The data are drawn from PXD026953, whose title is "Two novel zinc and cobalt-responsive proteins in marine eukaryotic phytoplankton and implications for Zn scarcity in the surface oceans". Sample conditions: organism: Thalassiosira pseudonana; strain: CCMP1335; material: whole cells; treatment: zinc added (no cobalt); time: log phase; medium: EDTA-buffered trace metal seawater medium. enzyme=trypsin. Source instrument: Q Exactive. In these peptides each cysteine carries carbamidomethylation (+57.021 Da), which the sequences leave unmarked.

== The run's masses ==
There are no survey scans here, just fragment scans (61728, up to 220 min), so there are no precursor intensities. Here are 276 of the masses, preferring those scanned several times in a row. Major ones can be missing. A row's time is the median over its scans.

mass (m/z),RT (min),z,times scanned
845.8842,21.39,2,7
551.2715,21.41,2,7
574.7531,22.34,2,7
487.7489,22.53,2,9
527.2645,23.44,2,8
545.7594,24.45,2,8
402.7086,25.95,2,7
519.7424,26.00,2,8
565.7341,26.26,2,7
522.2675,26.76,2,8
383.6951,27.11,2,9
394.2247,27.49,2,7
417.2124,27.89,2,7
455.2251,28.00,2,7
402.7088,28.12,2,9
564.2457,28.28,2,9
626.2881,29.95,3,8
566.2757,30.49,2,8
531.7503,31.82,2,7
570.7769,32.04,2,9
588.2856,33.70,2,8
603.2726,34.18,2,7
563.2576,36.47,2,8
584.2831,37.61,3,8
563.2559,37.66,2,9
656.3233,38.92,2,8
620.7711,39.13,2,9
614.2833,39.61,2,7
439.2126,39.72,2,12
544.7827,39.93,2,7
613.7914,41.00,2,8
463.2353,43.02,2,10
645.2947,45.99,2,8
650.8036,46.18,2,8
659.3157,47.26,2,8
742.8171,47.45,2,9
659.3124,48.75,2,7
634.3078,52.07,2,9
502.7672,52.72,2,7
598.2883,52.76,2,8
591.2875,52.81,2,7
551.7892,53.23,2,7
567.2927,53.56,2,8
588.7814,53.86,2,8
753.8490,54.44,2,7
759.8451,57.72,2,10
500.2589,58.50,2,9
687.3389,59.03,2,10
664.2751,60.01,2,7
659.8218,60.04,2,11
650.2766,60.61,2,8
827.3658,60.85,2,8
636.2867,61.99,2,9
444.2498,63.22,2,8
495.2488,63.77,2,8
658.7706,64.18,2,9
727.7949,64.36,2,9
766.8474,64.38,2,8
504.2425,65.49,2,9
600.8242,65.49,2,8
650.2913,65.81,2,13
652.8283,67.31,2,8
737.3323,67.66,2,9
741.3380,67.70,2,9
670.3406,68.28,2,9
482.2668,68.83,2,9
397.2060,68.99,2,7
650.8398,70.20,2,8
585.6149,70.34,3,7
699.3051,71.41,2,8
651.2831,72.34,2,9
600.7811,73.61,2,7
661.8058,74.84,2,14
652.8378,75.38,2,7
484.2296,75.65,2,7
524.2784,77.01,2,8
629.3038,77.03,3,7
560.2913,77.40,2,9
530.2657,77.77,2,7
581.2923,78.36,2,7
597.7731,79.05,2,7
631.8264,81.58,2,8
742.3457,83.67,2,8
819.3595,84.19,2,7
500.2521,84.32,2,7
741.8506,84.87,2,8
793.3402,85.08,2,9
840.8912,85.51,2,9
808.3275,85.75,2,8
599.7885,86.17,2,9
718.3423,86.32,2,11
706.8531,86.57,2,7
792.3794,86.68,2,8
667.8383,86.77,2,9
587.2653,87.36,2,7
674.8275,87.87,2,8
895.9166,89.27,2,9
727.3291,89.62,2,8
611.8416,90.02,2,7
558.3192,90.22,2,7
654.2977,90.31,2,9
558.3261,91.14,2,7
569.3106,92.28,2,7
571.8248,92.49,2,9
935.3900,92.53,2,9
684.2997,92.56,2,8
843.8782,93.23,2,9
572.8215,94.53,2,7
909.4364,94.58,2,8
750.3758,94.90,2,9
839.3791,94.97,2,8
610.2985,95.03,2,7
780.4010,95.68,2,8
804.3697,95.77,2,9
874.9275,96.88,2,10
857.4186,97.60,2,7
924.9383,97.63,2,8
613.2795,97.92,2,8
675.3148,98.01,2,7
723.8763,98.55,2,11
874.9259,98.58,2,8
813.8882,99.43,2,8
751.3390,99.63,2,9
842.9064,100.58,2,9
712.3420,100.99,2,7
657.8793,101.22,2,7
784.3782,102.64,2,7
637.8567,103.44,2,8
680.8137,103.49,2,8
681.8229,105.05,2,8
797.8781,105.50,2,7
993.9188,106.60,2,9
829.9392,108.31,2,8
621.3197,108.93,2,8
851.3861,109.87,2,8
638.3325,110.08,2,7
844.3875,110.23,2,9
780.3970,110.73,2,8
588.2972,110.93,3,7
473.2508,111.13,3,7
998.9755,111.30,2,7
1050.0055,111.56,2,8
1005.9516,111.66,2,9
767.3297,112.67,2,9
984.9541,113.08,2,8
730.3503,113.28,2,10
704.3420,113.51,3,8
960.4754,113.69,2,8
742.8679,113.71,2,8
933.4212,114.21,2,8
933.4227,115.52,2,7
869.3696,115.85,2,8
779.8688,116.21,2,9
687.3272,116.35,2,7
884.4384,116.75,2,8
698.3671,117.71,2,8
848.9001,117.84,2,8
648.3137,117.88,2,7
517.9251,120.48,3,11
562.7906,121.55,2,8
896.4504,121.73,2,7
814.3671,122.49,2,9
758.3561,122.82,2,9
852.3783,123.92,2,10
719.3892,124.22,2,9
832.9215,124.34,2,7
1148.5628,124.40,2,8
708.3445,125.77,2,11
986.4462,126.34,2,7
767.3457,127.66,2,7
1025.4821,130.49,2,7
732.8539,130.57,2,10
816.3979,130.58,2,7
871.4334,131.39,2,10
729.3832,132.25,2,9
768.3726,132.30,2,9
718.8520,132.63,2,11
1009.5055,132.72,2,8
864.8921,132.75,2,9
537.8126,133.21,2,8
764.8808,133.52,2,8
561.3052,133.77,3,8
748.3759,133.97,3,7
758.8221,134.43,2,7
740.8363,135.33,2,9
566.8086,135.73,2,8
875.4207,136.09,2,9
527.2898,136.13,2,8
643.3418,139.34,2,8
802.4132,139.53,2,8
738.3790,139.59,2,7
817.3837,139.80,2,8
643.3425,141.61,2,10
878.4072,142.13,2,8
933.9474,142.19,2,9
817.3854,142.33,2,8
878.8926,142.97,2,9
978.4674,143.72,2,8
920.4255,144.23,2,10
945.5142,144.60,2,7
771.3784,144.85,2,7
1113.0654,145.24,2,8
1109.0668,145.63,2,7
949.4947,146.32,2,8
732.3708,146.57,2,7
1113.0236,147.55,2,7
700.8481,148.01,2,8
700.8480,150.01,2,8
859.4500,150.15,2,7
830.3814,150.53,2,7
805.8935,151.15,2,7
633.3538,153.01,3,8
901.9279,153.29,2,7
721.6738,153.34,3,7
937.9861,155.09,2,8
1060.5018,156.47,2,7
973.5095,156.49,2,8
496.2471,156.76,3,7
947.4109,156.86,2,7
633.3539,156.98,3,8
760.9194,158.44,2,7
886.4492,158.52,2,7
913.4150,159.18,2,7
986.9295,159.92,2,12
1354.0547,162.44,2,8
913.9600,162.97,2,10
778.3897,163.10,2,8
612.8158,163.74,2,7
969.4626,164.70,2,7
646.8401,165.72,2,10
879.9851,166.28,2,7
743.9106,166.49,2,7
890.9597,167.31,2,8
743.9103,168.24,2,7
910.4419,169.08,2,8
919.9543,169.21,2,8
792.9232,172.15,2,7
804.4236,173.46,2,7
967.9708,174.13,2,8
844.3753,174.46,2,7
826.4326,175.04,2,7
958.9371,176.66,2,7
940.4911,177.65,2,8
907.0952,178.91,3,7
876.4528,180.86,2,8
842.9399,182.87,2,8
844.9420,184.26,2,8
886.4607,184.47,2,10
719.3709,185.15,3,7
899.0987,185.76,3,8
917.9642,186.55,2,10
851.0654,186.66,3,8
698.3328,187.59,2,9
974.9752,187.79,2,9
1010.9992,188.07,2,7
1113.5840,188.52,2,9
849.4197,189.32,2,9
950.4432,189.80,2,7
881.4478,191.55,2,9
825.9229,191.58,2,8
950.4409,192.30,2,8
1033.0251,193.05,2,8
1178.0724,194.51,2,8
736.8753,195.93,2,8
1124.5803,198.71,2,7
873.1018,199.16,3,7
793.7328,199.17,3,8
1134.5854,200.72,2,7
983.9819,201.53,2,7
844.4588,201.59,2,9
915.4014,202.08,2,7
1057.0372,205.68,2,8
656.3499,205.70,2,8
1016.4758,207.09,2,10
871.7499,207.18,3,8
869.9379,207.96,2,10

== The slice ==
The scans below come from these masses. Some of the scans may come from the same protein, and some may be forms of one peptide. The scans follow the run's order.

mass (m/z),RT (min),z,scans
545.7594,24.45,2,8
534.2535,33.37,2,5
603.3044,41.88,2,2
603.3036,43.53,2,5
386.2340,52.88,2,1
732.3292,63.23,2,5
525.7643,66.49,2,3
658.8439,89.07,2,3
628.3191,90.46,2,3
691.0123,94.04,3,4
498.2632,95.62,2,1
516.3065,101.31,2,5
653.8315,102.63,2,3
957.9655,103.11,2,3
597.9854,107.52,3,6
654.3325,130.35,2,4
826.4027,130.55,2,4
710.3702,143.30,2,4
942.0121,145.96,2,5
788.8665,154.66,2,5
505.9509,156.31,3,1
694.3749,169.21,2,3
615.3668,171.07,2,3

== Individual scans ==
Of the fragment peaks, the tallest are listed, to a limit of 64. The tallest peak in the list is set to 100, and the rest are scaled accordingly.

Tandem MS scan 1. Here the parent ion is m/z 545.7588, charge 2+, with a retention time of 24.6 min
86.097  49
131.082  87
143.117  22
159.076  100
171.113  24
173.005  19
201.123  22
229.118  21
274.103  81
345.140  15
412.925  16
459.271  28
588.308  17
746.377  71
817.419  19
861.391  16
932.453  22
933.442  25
Peak annotations:
a2	131.082
b2	159.076
b3	274.103
b4	345.140
y4	459.271
y5	588.308
y7	746.377
y8	817.419
y9	932.453
Candidates, best first:
  SADASAEGVQR: confident
Source protein: Heat shock protein HslVU, ATPase (THAPSDRAFT_20993, B8BRY4, Thalassiosira pseudonana)

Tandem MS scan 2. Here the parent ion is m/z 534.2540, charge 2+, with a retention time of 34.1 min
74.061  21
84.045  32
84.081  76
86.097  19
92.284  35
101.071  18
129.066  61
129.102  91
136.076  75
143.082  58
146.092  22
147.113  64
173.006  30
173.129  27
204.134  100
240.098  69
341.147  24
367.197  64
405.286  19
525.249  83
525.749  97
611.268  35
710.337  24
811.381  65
Peak annotations:
immonium T	74.061
immonium E-H2O	84.045
immonium K-NH3	84.081
a1	101.071
y1-H2O	129.102
immonium Y	136.076
y1	147.113
y2	204.134
b2-NH3	240.098
b3-NH3	341.147
y3	367.197
p-H2O²⁺	525.249
p-H2O²⁺+i	525.749
y5	611.268
y6	710.337
y7	811.381
Candidates, best first:
  QQTVDEYGK: confident
Source protein: Phosphoglycerate mutase (PGAM2, B8BZ70, Thalassiosira pseudonana)

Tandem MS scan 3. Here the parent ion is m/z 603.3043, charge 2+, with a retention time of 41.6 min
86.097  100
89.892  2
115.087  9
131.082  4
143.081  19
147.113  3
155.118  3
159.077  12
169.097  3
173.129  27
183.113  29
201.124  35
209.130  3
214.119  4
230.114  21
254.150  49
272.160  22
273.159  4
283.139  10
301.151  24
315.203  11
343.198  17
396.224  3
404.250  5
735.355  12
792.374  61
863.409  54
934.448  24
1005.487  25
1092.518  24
Peak annotations:
immonium L/I	86.097
int(AA-CO)	115.087
int(SA-CO)	131.082
int(AA)	143.081
y1	147.113
int(SA)	159.077
a2	173.129
b2-H2O	183.113
b2	201.124
int(AAA)	214.119
int(SAA)	230.114
b3-H2O	254.150
b3	272.160
int(SAAA)	301.151
a4	315.203
b4	343.198
b5-H2O	396.224
y4	404.250
y7	735.355
y8	792.374
y9	863.409
y10	934.448
y11	1005.487
y12	1092.518
Candidates, best first:
  ISAAAGSEDSAVK: confident
Source protein: ATP synthase subunit alpha (atpA, B8C6C6, Thalassiosira pseudonana)

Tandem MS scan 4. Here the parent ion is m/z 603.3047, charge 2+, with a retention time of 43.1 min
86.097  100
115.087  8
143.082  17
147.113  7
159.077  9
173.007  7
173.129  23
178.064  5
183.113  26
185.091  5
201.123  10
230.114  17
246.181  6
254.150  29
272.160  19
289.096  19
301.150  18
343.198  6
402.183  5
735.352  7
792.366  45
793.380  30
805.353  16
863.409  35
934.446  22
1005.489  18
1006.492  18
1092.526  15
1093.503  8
Same precursor as scan 3, but 2 min later. The peaks in common include scan 3's b4, y1, y7, y8, y9, y10, y11 and y12.
Peak annotations:
immonium L/I	86.097
int(AA-CO)	115.087
int(AA)	143.082
y1	147.113
int(SA)	159.077
a2	173.129
b2-H2O	183.113
b2	201.123
int(SAA)	230.114
y2	246.181
b3-H2O	254.150
b3	272.160
int(SAAA)	301.150
b4	343.198
y7	735.352
y8	792.366
y9	863.409
y10	934.446
y11	1005.489
y11+i	1006.492
y12	1092.526
Candidates, best first:
  ISAAAGSEDSAVK: confident
Source protein: ATP synthase subunit alpha (atpA, B8C6C6, Thalassiosira pseudonana)

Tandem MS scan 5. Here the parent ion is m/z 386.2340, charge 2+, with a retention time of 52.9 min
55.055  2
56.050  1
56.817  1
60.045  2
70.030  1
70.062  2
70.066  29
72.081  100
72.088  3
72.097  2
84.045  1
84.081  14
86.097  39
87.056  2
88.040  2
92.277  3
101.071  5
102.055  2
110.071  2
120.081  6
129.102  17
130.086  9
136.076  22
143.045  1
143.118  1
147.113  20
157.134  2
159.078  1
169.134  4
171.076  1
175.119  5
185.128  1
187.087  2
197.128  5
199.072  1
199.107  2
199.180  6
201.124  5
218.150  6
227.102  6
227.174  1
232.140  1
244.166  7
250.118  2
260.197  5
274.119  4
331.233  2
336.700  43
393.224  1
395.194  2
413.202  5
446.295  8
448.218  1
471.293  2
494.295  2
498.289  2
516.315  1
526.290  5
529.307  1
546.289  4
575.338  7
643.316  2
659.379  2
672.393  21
Peak annotations:
immonium S	60.045
immonium P	70.066
immonium V	72.081
immonium E-H2O	84.045
immonium K-NH3	84.081
immonium L/I	86.097
immonium E	102.055
y1-H2O	129.102
y1-NH3	130.086
y1	147.113
a2	169.134
b2	197.128
int(PE-CO)	199.107
int(PE)	227.102
y2	260.197
y6²⁺	336.700
b4-H2O	395.194
b4	413.202
y4	446.295
int(PESVL)	526.290
y5	575.338
y6	672.393
Candidates, best first:
  VPESVLK: fairly confident
Source protein: RL7, ribosomal protein 7 (RL7, B8BV47, Thalassiosira pseudonana)

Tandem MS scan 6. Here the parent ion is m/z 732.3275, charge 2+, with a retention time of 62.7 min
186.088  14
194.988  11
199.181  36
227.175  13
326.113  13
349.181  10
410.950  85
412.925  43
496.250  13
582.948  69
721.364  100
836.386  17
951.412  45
Peak annotations:
b2	186.088
y3	349.181
y4	496.250
y7	721.364
y8	836.386
y9	951.412
Candidates, best first:
  ANNNVDDPGAFSSR: fairly confident
Source protein: TNase-like domain-containing protein (THAPSDRAFT_20637, B8BT62, Thalassiosira pseudonana)

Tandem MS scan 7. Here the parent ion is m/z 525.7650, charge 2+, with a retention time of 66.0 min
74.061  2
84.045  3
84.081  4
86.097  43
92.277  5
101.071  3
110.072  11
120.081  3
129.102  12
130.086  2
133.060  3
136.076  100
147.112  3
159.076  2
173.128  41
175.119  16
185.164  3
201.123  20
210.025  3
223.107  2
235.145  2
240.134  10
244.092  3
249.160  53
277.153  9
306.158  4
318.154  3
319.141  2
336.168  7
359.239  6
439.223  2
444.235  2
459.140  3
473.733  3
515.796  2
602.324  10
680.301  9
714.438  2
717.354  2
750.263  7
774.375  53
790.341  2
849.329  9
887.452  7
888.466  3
Peak annotations:
immonium Q-NH3	84.045
immonium L/I	86.097
immonium Q	101.071
immonium Y	136.076
y1	175.119
int(DQ)	244.092
a2	249.160
b2	277.153
y3	359.239
y8²⁺	444.235
y5	602.324
y6	717.354
y7	774.375
y8	887.452
Candidates, best first:
  YLGDQDAIR: confident
Source protein: Phosphoglycerate mutase (PGAM2, B8BZ70, Thalassiosira pseudonana)

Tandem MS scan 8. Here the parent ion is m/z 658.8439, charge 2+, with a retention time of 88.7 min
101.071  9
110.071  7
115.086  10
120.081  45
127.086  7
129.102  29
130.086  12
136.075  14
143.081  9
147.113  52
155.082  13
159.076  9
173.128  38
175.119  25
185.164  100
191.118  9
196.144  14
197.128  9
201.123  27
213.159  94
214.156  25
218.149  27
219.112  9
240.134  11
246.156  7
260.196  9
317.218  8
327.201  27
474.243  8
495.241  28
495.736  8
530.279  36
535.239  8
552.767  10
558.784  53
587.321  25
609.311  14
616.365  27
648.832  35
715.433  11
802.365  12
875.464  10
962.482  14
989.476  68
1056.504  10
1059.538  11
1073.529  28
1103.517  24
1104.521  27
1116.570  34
Peak annotations:
y1-H2O	129.102
y1-NH3	130.086
y1	147.113
a2	173.128
b2	201.123
y2	218.149
b3-H2O	240.134
y3	317.218
y10²⁺	530.279
y11²⁺	558.784
y12²⁺	609.311
y6	616.365
y7	715.433
y8	875.464
y10	1059.538
y11	1116.570
Candidates, best first:
  VTGPSCVAEVVAK: fairly confident
Source protein: Cysteine synthase (THAPSDRAFT_270338, B8BUL0, Thalassiosira pseudonana)

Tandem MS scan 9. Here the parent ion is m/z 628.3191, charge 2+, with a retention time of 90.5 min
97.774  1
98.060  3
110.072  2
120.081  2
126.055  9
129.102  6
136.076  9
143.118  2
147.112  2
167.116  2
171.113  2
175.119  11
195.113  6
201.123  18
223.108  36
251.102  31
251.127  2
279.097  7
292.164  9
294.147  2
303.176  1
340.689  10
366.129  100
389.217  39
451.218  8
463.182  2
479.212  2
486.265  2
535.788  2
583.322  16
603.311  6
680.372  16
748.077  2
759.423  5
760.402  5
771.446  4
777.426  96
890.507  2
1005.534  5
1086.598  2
Peak annotations:
immonium Y	136.076
int(PP-CO)	167.116
y1	175.119
int(PP)	195.113
a2	223.108
b2	251.102
int(YD)	279.097
y5²⁺	292.164
y6²⁺	340.689
b3	366.129
y3	389.217
a4	451.218
b4	479.212
y4	486.265
y5	583.322
int(PPPPVD)	603.311
y6	680.372
y7-H2O	759.423
y7-NH3	760.402
y7	777.426
y8	890.507
y9	1005.534
Candidates, best first:
  SYDIPPPPVDR: confident
Source protein: Phosphoglycerate mutase (PGAM2, B8BZ70, Thalassiosira pseudonana)

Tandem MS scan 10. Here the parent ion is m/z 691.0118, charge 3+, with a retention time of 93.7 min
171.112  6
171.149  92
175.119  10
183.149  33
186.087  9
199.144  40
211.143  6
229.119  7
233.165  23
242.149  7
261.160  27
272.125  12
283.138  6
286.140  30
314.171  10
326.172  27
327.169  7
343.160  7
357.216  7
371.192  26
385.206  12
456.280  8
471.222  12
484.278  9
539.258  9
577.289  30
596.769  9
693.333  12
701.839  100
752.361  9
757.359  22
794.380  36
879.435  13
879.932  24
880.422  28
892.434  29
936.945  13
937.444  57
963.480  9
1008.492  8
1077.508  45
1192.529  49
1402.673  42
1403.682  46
Peak annotations:
int(GI)	171.112
a2	171.149
y1	175.119
int(PI-CO)	183.149
int(GQ)	186.087
b2	199.144
int(PI)	211.143
int(ID)	229.119
int(VDG)	272.125
int(GQP)	283.138
int(DGI)	286.140
b3	314.171
int(PID)	326.172
int(LDN)	343.160
b4	371.192
int(VDGI)	385.206
a5	456.280
b5	484.278
y10²⁺	539.258
y4	577.289
y11²⁺	596.769
y13-NH3²⁺	693.333
y13²⁺	701.839
y14-NH3²⁺	757.359
y15²⁺	794.380
y17²⁺	879.435
y17²⁺+i	879.932
y7	892.434
y18²⁺	936.945
y8	963.480
y10	1077.508
y11	1192.529
y13	1402.673
y13+i	1403.682
Candidates, best first:
  VVDGIGQPIDGGASLDNCKR: confident
Source protein: ATP synthase subunit alpha (atpA, B8C6C6, Thalassiosira pseudonana)

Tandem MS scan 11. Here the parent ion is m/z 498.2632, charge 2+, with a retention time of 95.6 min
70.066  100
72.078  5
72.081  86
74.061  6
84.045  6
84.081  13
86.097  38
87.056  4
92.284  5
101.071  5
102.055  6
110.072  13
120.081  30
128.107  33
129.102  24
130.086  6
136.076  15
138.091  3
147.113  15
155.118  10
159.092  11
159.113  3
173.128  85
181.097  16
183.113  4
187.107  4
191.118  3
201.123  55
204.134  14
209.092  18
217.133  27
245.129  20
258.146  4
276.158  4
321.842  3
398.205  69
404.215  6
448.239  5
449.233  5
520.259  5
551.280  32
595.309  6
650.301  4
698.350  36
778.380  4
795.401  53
Peak annotations:
immonium P	70.066
immonium V	72.081
immonium T	74.061
immonium E-H2O	84.045
immonium K-NH3	84.081
immonium Q	101.071
immonium E	102.055
immonium F	120.081
y1-H2O	129.102
y1-NH3	130.086
y1	147.113
a2	173.128
b2-H2O	183.113
b2	201.123
int(PF-CO)	217.133
int(PF)	245.129
y2-H2O	258.146
y2	276.158
y6²⁺	398.205
y3	404.215
y4	551.280
y5	698.350
y6-NH3	778.380
y6	795.401
Candidates, best first:
  VTPFFQEK: confident
Source protein: Phosphoglycerate mutase (PGAM2, B8BZ70, Thalassiosira pseudonana)

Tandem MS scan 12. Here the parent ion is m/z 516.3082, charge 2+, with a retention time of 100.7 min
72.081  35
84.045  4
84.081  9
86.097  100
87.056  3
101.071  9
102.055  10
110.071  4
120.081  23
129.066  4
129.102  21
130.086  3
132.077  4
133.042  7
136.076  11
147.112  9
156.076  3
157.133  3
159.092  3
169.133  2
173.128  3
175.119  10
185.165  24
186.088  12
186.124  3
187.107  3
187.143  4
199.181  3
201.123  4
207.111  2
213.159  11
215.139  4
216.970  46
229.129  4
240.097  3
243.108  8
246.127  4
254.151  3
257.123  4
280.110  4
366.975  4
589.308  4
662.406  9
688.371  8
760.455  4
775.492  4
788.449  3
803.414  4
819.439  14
Peak annotations:
immonium K-NH3	84.081
immonium L/I	86.097
a2	101.071
b2	129.066
y1-H2O	129.102
y1-NH3	130.086
y1	147.112
b3	186.088
a4	229.129
b4	257.123
y6	662.406
y7	775.492
Candidates, best first:
  AGGALTSTLLK: leaning
Source protein: Peptidase C14 caspase domain-containing protein (THAPSDRAFT_270038, B8CEU9, Thalassiosira pseudonana), if the peptide is right

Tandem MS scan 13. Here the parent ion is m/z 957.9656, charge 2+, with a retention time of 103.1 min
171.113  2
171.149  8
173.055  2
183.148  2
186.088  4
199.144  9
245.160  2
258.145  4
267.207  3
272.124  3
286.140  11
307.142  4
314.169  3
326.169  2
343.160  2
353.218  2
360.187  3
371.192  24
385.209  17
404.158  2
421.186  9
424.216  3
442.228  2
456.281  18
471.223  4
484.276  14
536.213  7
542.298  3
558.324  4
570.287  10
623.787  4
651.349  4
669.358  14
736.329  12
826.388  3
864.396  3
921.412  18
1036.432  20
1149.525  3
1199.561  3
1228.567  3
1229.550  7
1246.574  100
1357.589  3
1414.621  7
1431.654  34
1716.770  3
Relative to scan 10, the neutral mass is about 156.10 Da lighter. Shared peaks include that scan's b2, b3, b4 and b5. Shifted by that mass: scan 10's y4 to 421.186 (y3 here), y7 to 736.329 (y6 here), y10 to 921.412 (y9 here), y11 to 1036.432 (y10 here), y13 to 1246.574 (y12 here).
Peak annotations:
int(GI)	171.113
a2	171.149
int(DG)	173.055
int(GQ)	186.088
b2	199.144
int(VDG)	272.124
int(DGI)	286.140
y2	307.142
b3	314.169
int(PID)	326.169
int(LDN)	343.160
b4	371.192
int(VDGI)	385.209
y3-NH3	404.158
y3	421.186
a5	456.281
b5	484.276
y4	536.213
y12²⁺	623.787
b7-H2O	651.349
b7	669.358
y6	736.329
y8	864.396
y9	921.412
y10	1036.432
y11	1149.525
y12-H2O	1228.567
y12-NH3	1229.550
y12	1246.574
y13-NH3	1357.589
y14-NH3	1414.621
y14	1431.654
y17	1716.770
Candidates, best first:
  VVDGIGQPIDGGASLDNCK: confident
Source protein: ATP synthase subunit alpha (atpA, B8C6C6, Thalassiosira pseudonana)

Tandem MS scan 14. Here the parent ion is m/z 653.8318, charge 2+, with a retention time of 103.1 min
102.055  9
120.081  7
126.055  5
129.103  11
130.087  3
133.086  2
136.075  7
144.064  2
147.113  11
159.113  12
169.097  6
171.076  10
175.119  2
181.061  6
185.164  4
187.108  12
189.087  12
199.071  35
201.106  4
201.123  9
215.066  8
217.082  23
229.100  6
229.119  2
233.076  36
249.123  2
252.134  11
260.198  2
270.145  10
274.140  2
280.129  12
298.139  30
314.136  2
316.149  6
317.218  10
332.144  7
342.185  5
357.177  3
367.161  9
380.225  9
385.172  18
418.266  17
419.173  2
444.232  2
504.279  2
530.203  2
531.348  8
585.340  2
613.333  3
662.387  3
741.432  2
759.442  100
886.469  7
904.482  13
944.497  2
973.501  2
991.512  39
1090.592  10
Peak annotations:
a1	102.055
y1-H2O	129.103
y1-NH3	130.087
y1	147.113
int(SV-CO)	159.113
int(SV-H2O)	169.097
int(SV)	187.108
a2	189.087
b2-H2O	199.071
b2	217.082
y2	260.198
int(SVS)	274.140
b3-H2O	298.139
int(SEP)	314.136
b3	316.149
y3	317.218
b4-H2O	385.172
y4	418.266
y8-NH3²⁺	444.232
y5	531.348
y8-H2O	886.469
y8	904.482
y9-H2O	973.501
y9	991.512
Candidates, best first:
  ESVSEPM[+15.9949]LTGLK: confident
Source protein: ATP synthase subunit alpha (atpA, B8C6C6, Thalassiosira pseudonana)

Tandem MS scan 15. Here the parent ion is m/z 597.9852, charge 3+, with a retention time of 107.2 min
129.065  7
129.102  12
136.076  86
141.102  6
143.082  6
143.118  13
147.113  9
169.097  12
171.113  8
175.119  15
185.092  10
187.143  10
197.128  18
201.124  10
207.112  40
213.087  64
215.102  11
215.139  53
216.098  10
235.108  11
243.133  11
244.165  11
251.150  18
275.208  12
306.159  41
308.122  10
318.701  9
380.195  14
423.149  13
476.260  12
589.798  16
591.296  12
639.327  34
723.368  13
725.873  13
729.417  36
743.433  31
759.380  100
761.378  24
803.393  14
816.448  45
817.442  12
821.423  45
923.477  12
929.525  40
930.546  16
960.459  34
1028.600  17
Peak annotations:
y1-H2O	129.102
immonium Y	136.076
y1	147.113
a2	215.139
b2	243.133
y2	275.208
int(SGY)	308.122
int(DSGY)	423.149
y13²⁺	725.873
y6	729.417
y7	816.448
y8	929.525
y9	1028.600
Candidates, best first:
  EIVDSGYVLSPEVEKK: confident
Source protein: ATP synthase subunit alpha (atpA, B8C6C6, Thalassiosira pseudonana)

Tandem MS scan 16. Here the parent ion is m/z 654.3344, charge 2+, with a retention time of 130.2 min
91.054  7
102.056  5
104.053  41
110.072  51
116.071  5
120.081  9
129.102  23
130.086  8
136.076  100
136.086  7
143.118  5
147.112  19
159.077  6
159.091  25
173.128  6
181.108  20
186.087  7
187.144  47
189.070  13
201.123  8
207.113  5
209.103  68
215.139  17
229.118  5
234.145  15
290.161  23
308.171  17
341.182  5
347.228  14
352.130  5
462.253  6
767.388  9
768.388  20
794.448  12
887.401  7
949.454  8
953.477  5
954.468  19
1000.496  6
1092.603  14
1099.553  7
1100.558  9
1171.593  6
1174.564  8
Peak annotations:
immonium H	110.072
immonium F	120.081
y1-H2O	129.102
y1-NH3	130.086
immonium Y	136.076
y1	147.112
int(LS-CO)	173.128
a2	181.108
int(LS)	201.123
b2	209.103
int(DL)	229.118
y2	234.145
b3-H2O	290.161
b3	308.171
y3	347.228
y4	462.253
y8	1000.496
y9	1099.553
y9+i	1100.558
Candidates, best first:
  HAVIFYDDLSK: confident
Source protein: ATP synthase subunit alpha (atpA, B8C6C6, Thalassiosira pseudonana)

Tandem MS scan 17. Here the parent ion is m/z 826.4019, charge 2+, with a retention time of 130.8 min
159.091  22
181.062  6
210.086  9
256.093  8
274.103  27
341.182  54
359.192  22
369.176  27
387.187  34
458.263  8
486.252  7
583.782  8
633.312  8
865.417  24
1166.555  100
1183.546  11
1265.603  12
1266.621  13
Peak annotations:
b3-H2O	256.093
b3	274.103
a4	359.192
b4-H2O	369.176
b4	387.187
y4-NH3	458.263
b5	486.252
y10²⁺	583.782
y11²⁺	633.312
y10	1166.555
y11	1265.603
Candidates, best first:
  ESGIVPDCAFTSLQK: tentative
Source protein: Phosphoglycerate mutase (PGAM2, B8BZ70, Thalassiosira pseudonana), if the peptide is right

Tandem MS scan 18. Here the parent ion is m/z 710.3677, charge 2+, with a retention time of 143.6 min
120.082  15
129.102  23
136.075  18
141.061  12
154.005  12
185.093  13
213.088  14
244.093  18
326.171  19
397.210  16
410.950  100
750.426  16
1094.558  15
Peak annotations:
y1-H2O	129.102
immonium Y	136.075
a2	185.093
b2	213.088
b3	326.171
b4	397.210
y7	750.426
y10	1094.558
Candidates, best first:
  DPLACIYVGVGQK: fairly confident
Source protein: ATP synthase subunit alpha (atpA, B8C6C6, Thalassiosira pseudonana)

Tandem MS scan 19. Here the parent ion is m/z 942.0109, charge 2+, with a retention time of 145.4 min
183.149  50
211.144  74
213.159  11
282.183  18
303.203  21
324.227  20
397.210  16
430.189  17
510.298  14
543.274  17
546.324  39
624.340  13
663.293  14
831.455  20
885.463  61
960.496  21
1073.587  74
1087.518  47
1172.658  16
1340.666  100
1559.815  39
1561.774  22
Peak annotations:
a2	183.149
b2	211.144
int(VI)	213.159
int(PIA)	282.183
y3	303.203
b3	324.227
int(PIAD)	397.210
b5	510.298
y6	546.324
b6	624.340
y9	831.455
y18²⁺	885.463
y10	960.496
y11	1073.587
y12	1172.658
y16	1559.815
Candidates, best first:
  IPIADNSVIEEGVGSVGVK: confident
Source protein: RL7, ribosomal protein 7 (RL7, B8BV47, Thalassiosira pseudonana)

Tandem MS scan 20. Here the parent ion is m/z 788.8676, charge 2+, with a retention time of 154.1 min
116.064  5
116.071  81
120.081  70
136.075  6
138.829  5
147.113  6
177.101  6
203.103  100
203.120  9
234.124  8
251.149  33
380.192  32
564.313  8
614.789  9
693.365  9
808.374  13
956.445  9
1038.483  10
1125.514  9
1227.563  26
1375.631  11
Peak annotations:
y1	116.071
immonium F	120.081
y2	203.103
b2	251.149
b3	380.192
b5	564.313
b6	693.365
b7	808.374
b9-H2O	1038.483
b11	1227.563
Candidates, best first:
  LHEIAEDFTNGFSP: confident
Source protein: ATP synthase subunit alpha (atpA, B8C6C6, Thalassiosira pseudonana)

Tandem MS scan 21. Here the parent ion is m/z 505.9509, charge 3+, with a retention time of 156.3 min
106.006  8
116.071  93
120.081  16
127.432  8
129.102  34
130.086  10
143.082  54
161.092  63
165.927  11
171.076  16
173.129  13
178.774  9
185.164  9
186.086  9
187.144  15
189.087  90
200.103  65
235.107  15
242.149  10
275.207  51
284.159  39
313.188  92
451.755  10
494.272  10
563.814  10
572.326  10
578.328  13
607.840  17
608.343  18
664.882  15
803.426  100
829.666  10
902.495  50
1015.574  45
Peak annotations:
y1-H2O	129.102
y1-NH3	130.086
a2	161.092
b2-H2O	171.076
int(GQ)	186.086
b2	189.087
int(AQ)	200.103
int(QL)	242.149
y2	275.207
b3-H2O	284.159
int(IAQ)	313.188
y8²⁺	451.755
y10-NH3²⁺	563.814
y10²⁺	572.326
y11²⁺	607.840
y11²⁺+i	608.343
y7	803.426
y8	902.495
y9	1015.574
Candidates, best first:
  STIAQLVGQLDDKK: confident
Source protein: ATP synthase subunit alpha (atpA, B8C6C6, Thalassiosira pseudonana)

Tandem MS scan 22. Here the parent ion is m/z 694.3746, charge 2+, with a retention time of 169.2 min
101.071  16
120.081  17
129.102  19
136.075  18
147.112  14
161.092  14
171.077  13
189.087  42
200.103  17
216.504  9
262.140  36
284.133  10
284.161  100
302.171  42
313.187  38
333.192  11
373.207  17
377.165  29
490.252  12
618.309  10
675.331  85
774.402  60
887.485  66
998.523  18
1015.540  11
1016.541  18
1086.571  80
Relative to scan 21, the neutral mass is about 128.10 Da lighter. Recurring here: scan 21's b2. Moved by the same mass: that scan's y2 to 147.112 (y1 here), y7 to 675.331 (y6 here), y8 to 774.402 (y7 here), y9 to 887.485 (y8 here).
Peak annotations:
immonium Q	101.071
y1-H2O	129.102
y1	147.112
a2	161.092
b2-H2O	171.077
b2	189.087
int(AQ)	200.103
y2	262.140
b3-H2O	284.161
b3	302.171
int(IAQ)	313.187
b4	373.207
y3	377.165
y4	490.252
y5	618.309
y6	675.331
y7	774.402
y8	887.485
y9-NH3	998.523
y9	1015.540
y10	1086.571
Candidates, best first:
  STIAQLVGQLDDK: confident
Source protein: ATP synthase subunit alpha (atpA, B8C6C6, Thalassiosira pseudonana)

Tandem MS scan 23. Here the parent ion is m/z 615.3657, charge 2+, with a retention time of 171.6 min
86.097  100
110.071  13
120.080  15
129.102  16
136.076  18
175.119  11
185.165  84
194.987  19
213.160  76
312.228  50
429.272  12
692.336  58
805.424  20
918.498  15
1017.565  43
Peak annotations:
immonium L/I	86.097
immonium F	120.080
y1	175.119
a2	185.165
b2	213.160
b3	312.228
y6	692.336
y7	805.424
y8	918.498
y9	1017.565
Candidates, best first:
  IVVILPSFGER: leaning
  IVVIIPSFGER: doubtful
Mass alone cannot separate the I and L versions.
Source protein: Cysteine synthase (THAPSDRAFT_270338, B8BUL0, Thalassiosira pseudonana)

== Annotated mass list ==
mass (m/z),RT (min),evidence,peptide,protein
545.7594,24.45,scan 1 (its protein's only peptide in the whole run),SADASAEGVQR,"Heat shock protein HslVU, ATPase (B8BRY4) (rests on one peptide)"
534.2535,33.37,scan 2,QQTVDEYGK,PGAM2
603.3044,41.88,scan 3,ISAAAGSEDSAVK,atpA
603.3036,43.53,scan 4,ISAAAGSEDSAVK,atpA
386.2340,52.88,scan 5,VPESVLK,RL7
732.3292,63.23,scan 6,ANNNVDDPGAFSSR,TNase-like domain-containing protein (B8BT62)
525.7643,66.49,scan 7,YLGDQDAIR,PGAM2
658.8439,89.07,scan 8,VTGPSCVAEVVAK,Cysteine synthase (B8BUL0)
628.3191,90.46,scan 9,SYDIPPPPVDR,PGAM2
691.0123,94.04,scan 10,VVDGIGQPIDGGASLDNCKR,atpA
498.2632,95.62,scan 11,VTPFFQEK,PGAM2
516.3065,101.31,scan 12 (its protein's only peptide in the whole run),AGGALTSTLLK (uncertain),"Peptidase C14 caspase domain-containing protein (B8CEU9), if the peptide is right (rests on one peptide)"
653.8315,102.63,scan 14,ESVSEPM[+15.9949]LTGLK,atpA
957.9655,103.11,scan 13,VVDGIGQPIDGGASLDNCK,atpA
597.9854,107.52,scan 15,EIVDSGYVLSPEVEKK,atpA
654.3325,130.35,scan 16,HAVIFYDDLSK,atpA
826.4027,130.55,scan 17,ESGIVPDCAFTSLQK (uncertain),"PGAM2, if the peptide is right"
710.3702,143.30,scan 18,DPLACIYVGVGQK,atpA
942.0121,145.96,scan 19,IPIADNSVIEEGVGSVGVK,RL7
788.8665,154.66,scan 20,LHEIAEDFTNGFSP,atpA
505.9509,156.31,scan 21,STIAQLVGQLDDKK,atpA
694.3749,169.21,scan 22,STIAQLVGQLDDK,atpA
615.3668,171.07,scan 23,IVVILPSFGER (I or L uncertain),Cysteine synthase (B8BUL0)

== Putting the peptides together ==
- Scans 2, 7, 9 and 11: 4 peptides of Phosphoglycerate mutase (PGAM2, B8BZ70, Thalassiosira pseudonana). These scans cover residues 135-143, 152-162, 194-201 and 271-279 of its 290 residues. Scan 17 may belong here too.
- Scans 3, 4, 10, 13, 14, 15, 16, 18, 20, 21 and 22: 10 peptides of ATP synthase subunit alpha (atpA, B8C6C6, Thalassiosira pseudonana). These scans cover residues 49-61, 144-163, 177-188, 228-240, 242-255, 294-304 and 513-542 of its 542 residues.
- Scans 5 and 19: 2 peptides of RL7, ribosomal protein 7 (RL7, B8BV47, Thalassiosira pseudonana). These scans cover residues 5-11 and 158-176 of its 241 residues.
- Scans 8 and 23: 2 peptides of Cysteine synthase (THAPSDRAFT_270338, B8BUL0, Thalassiosira pseudonana). These scans cover residues 66-78 and 335-345 of its 365 residues.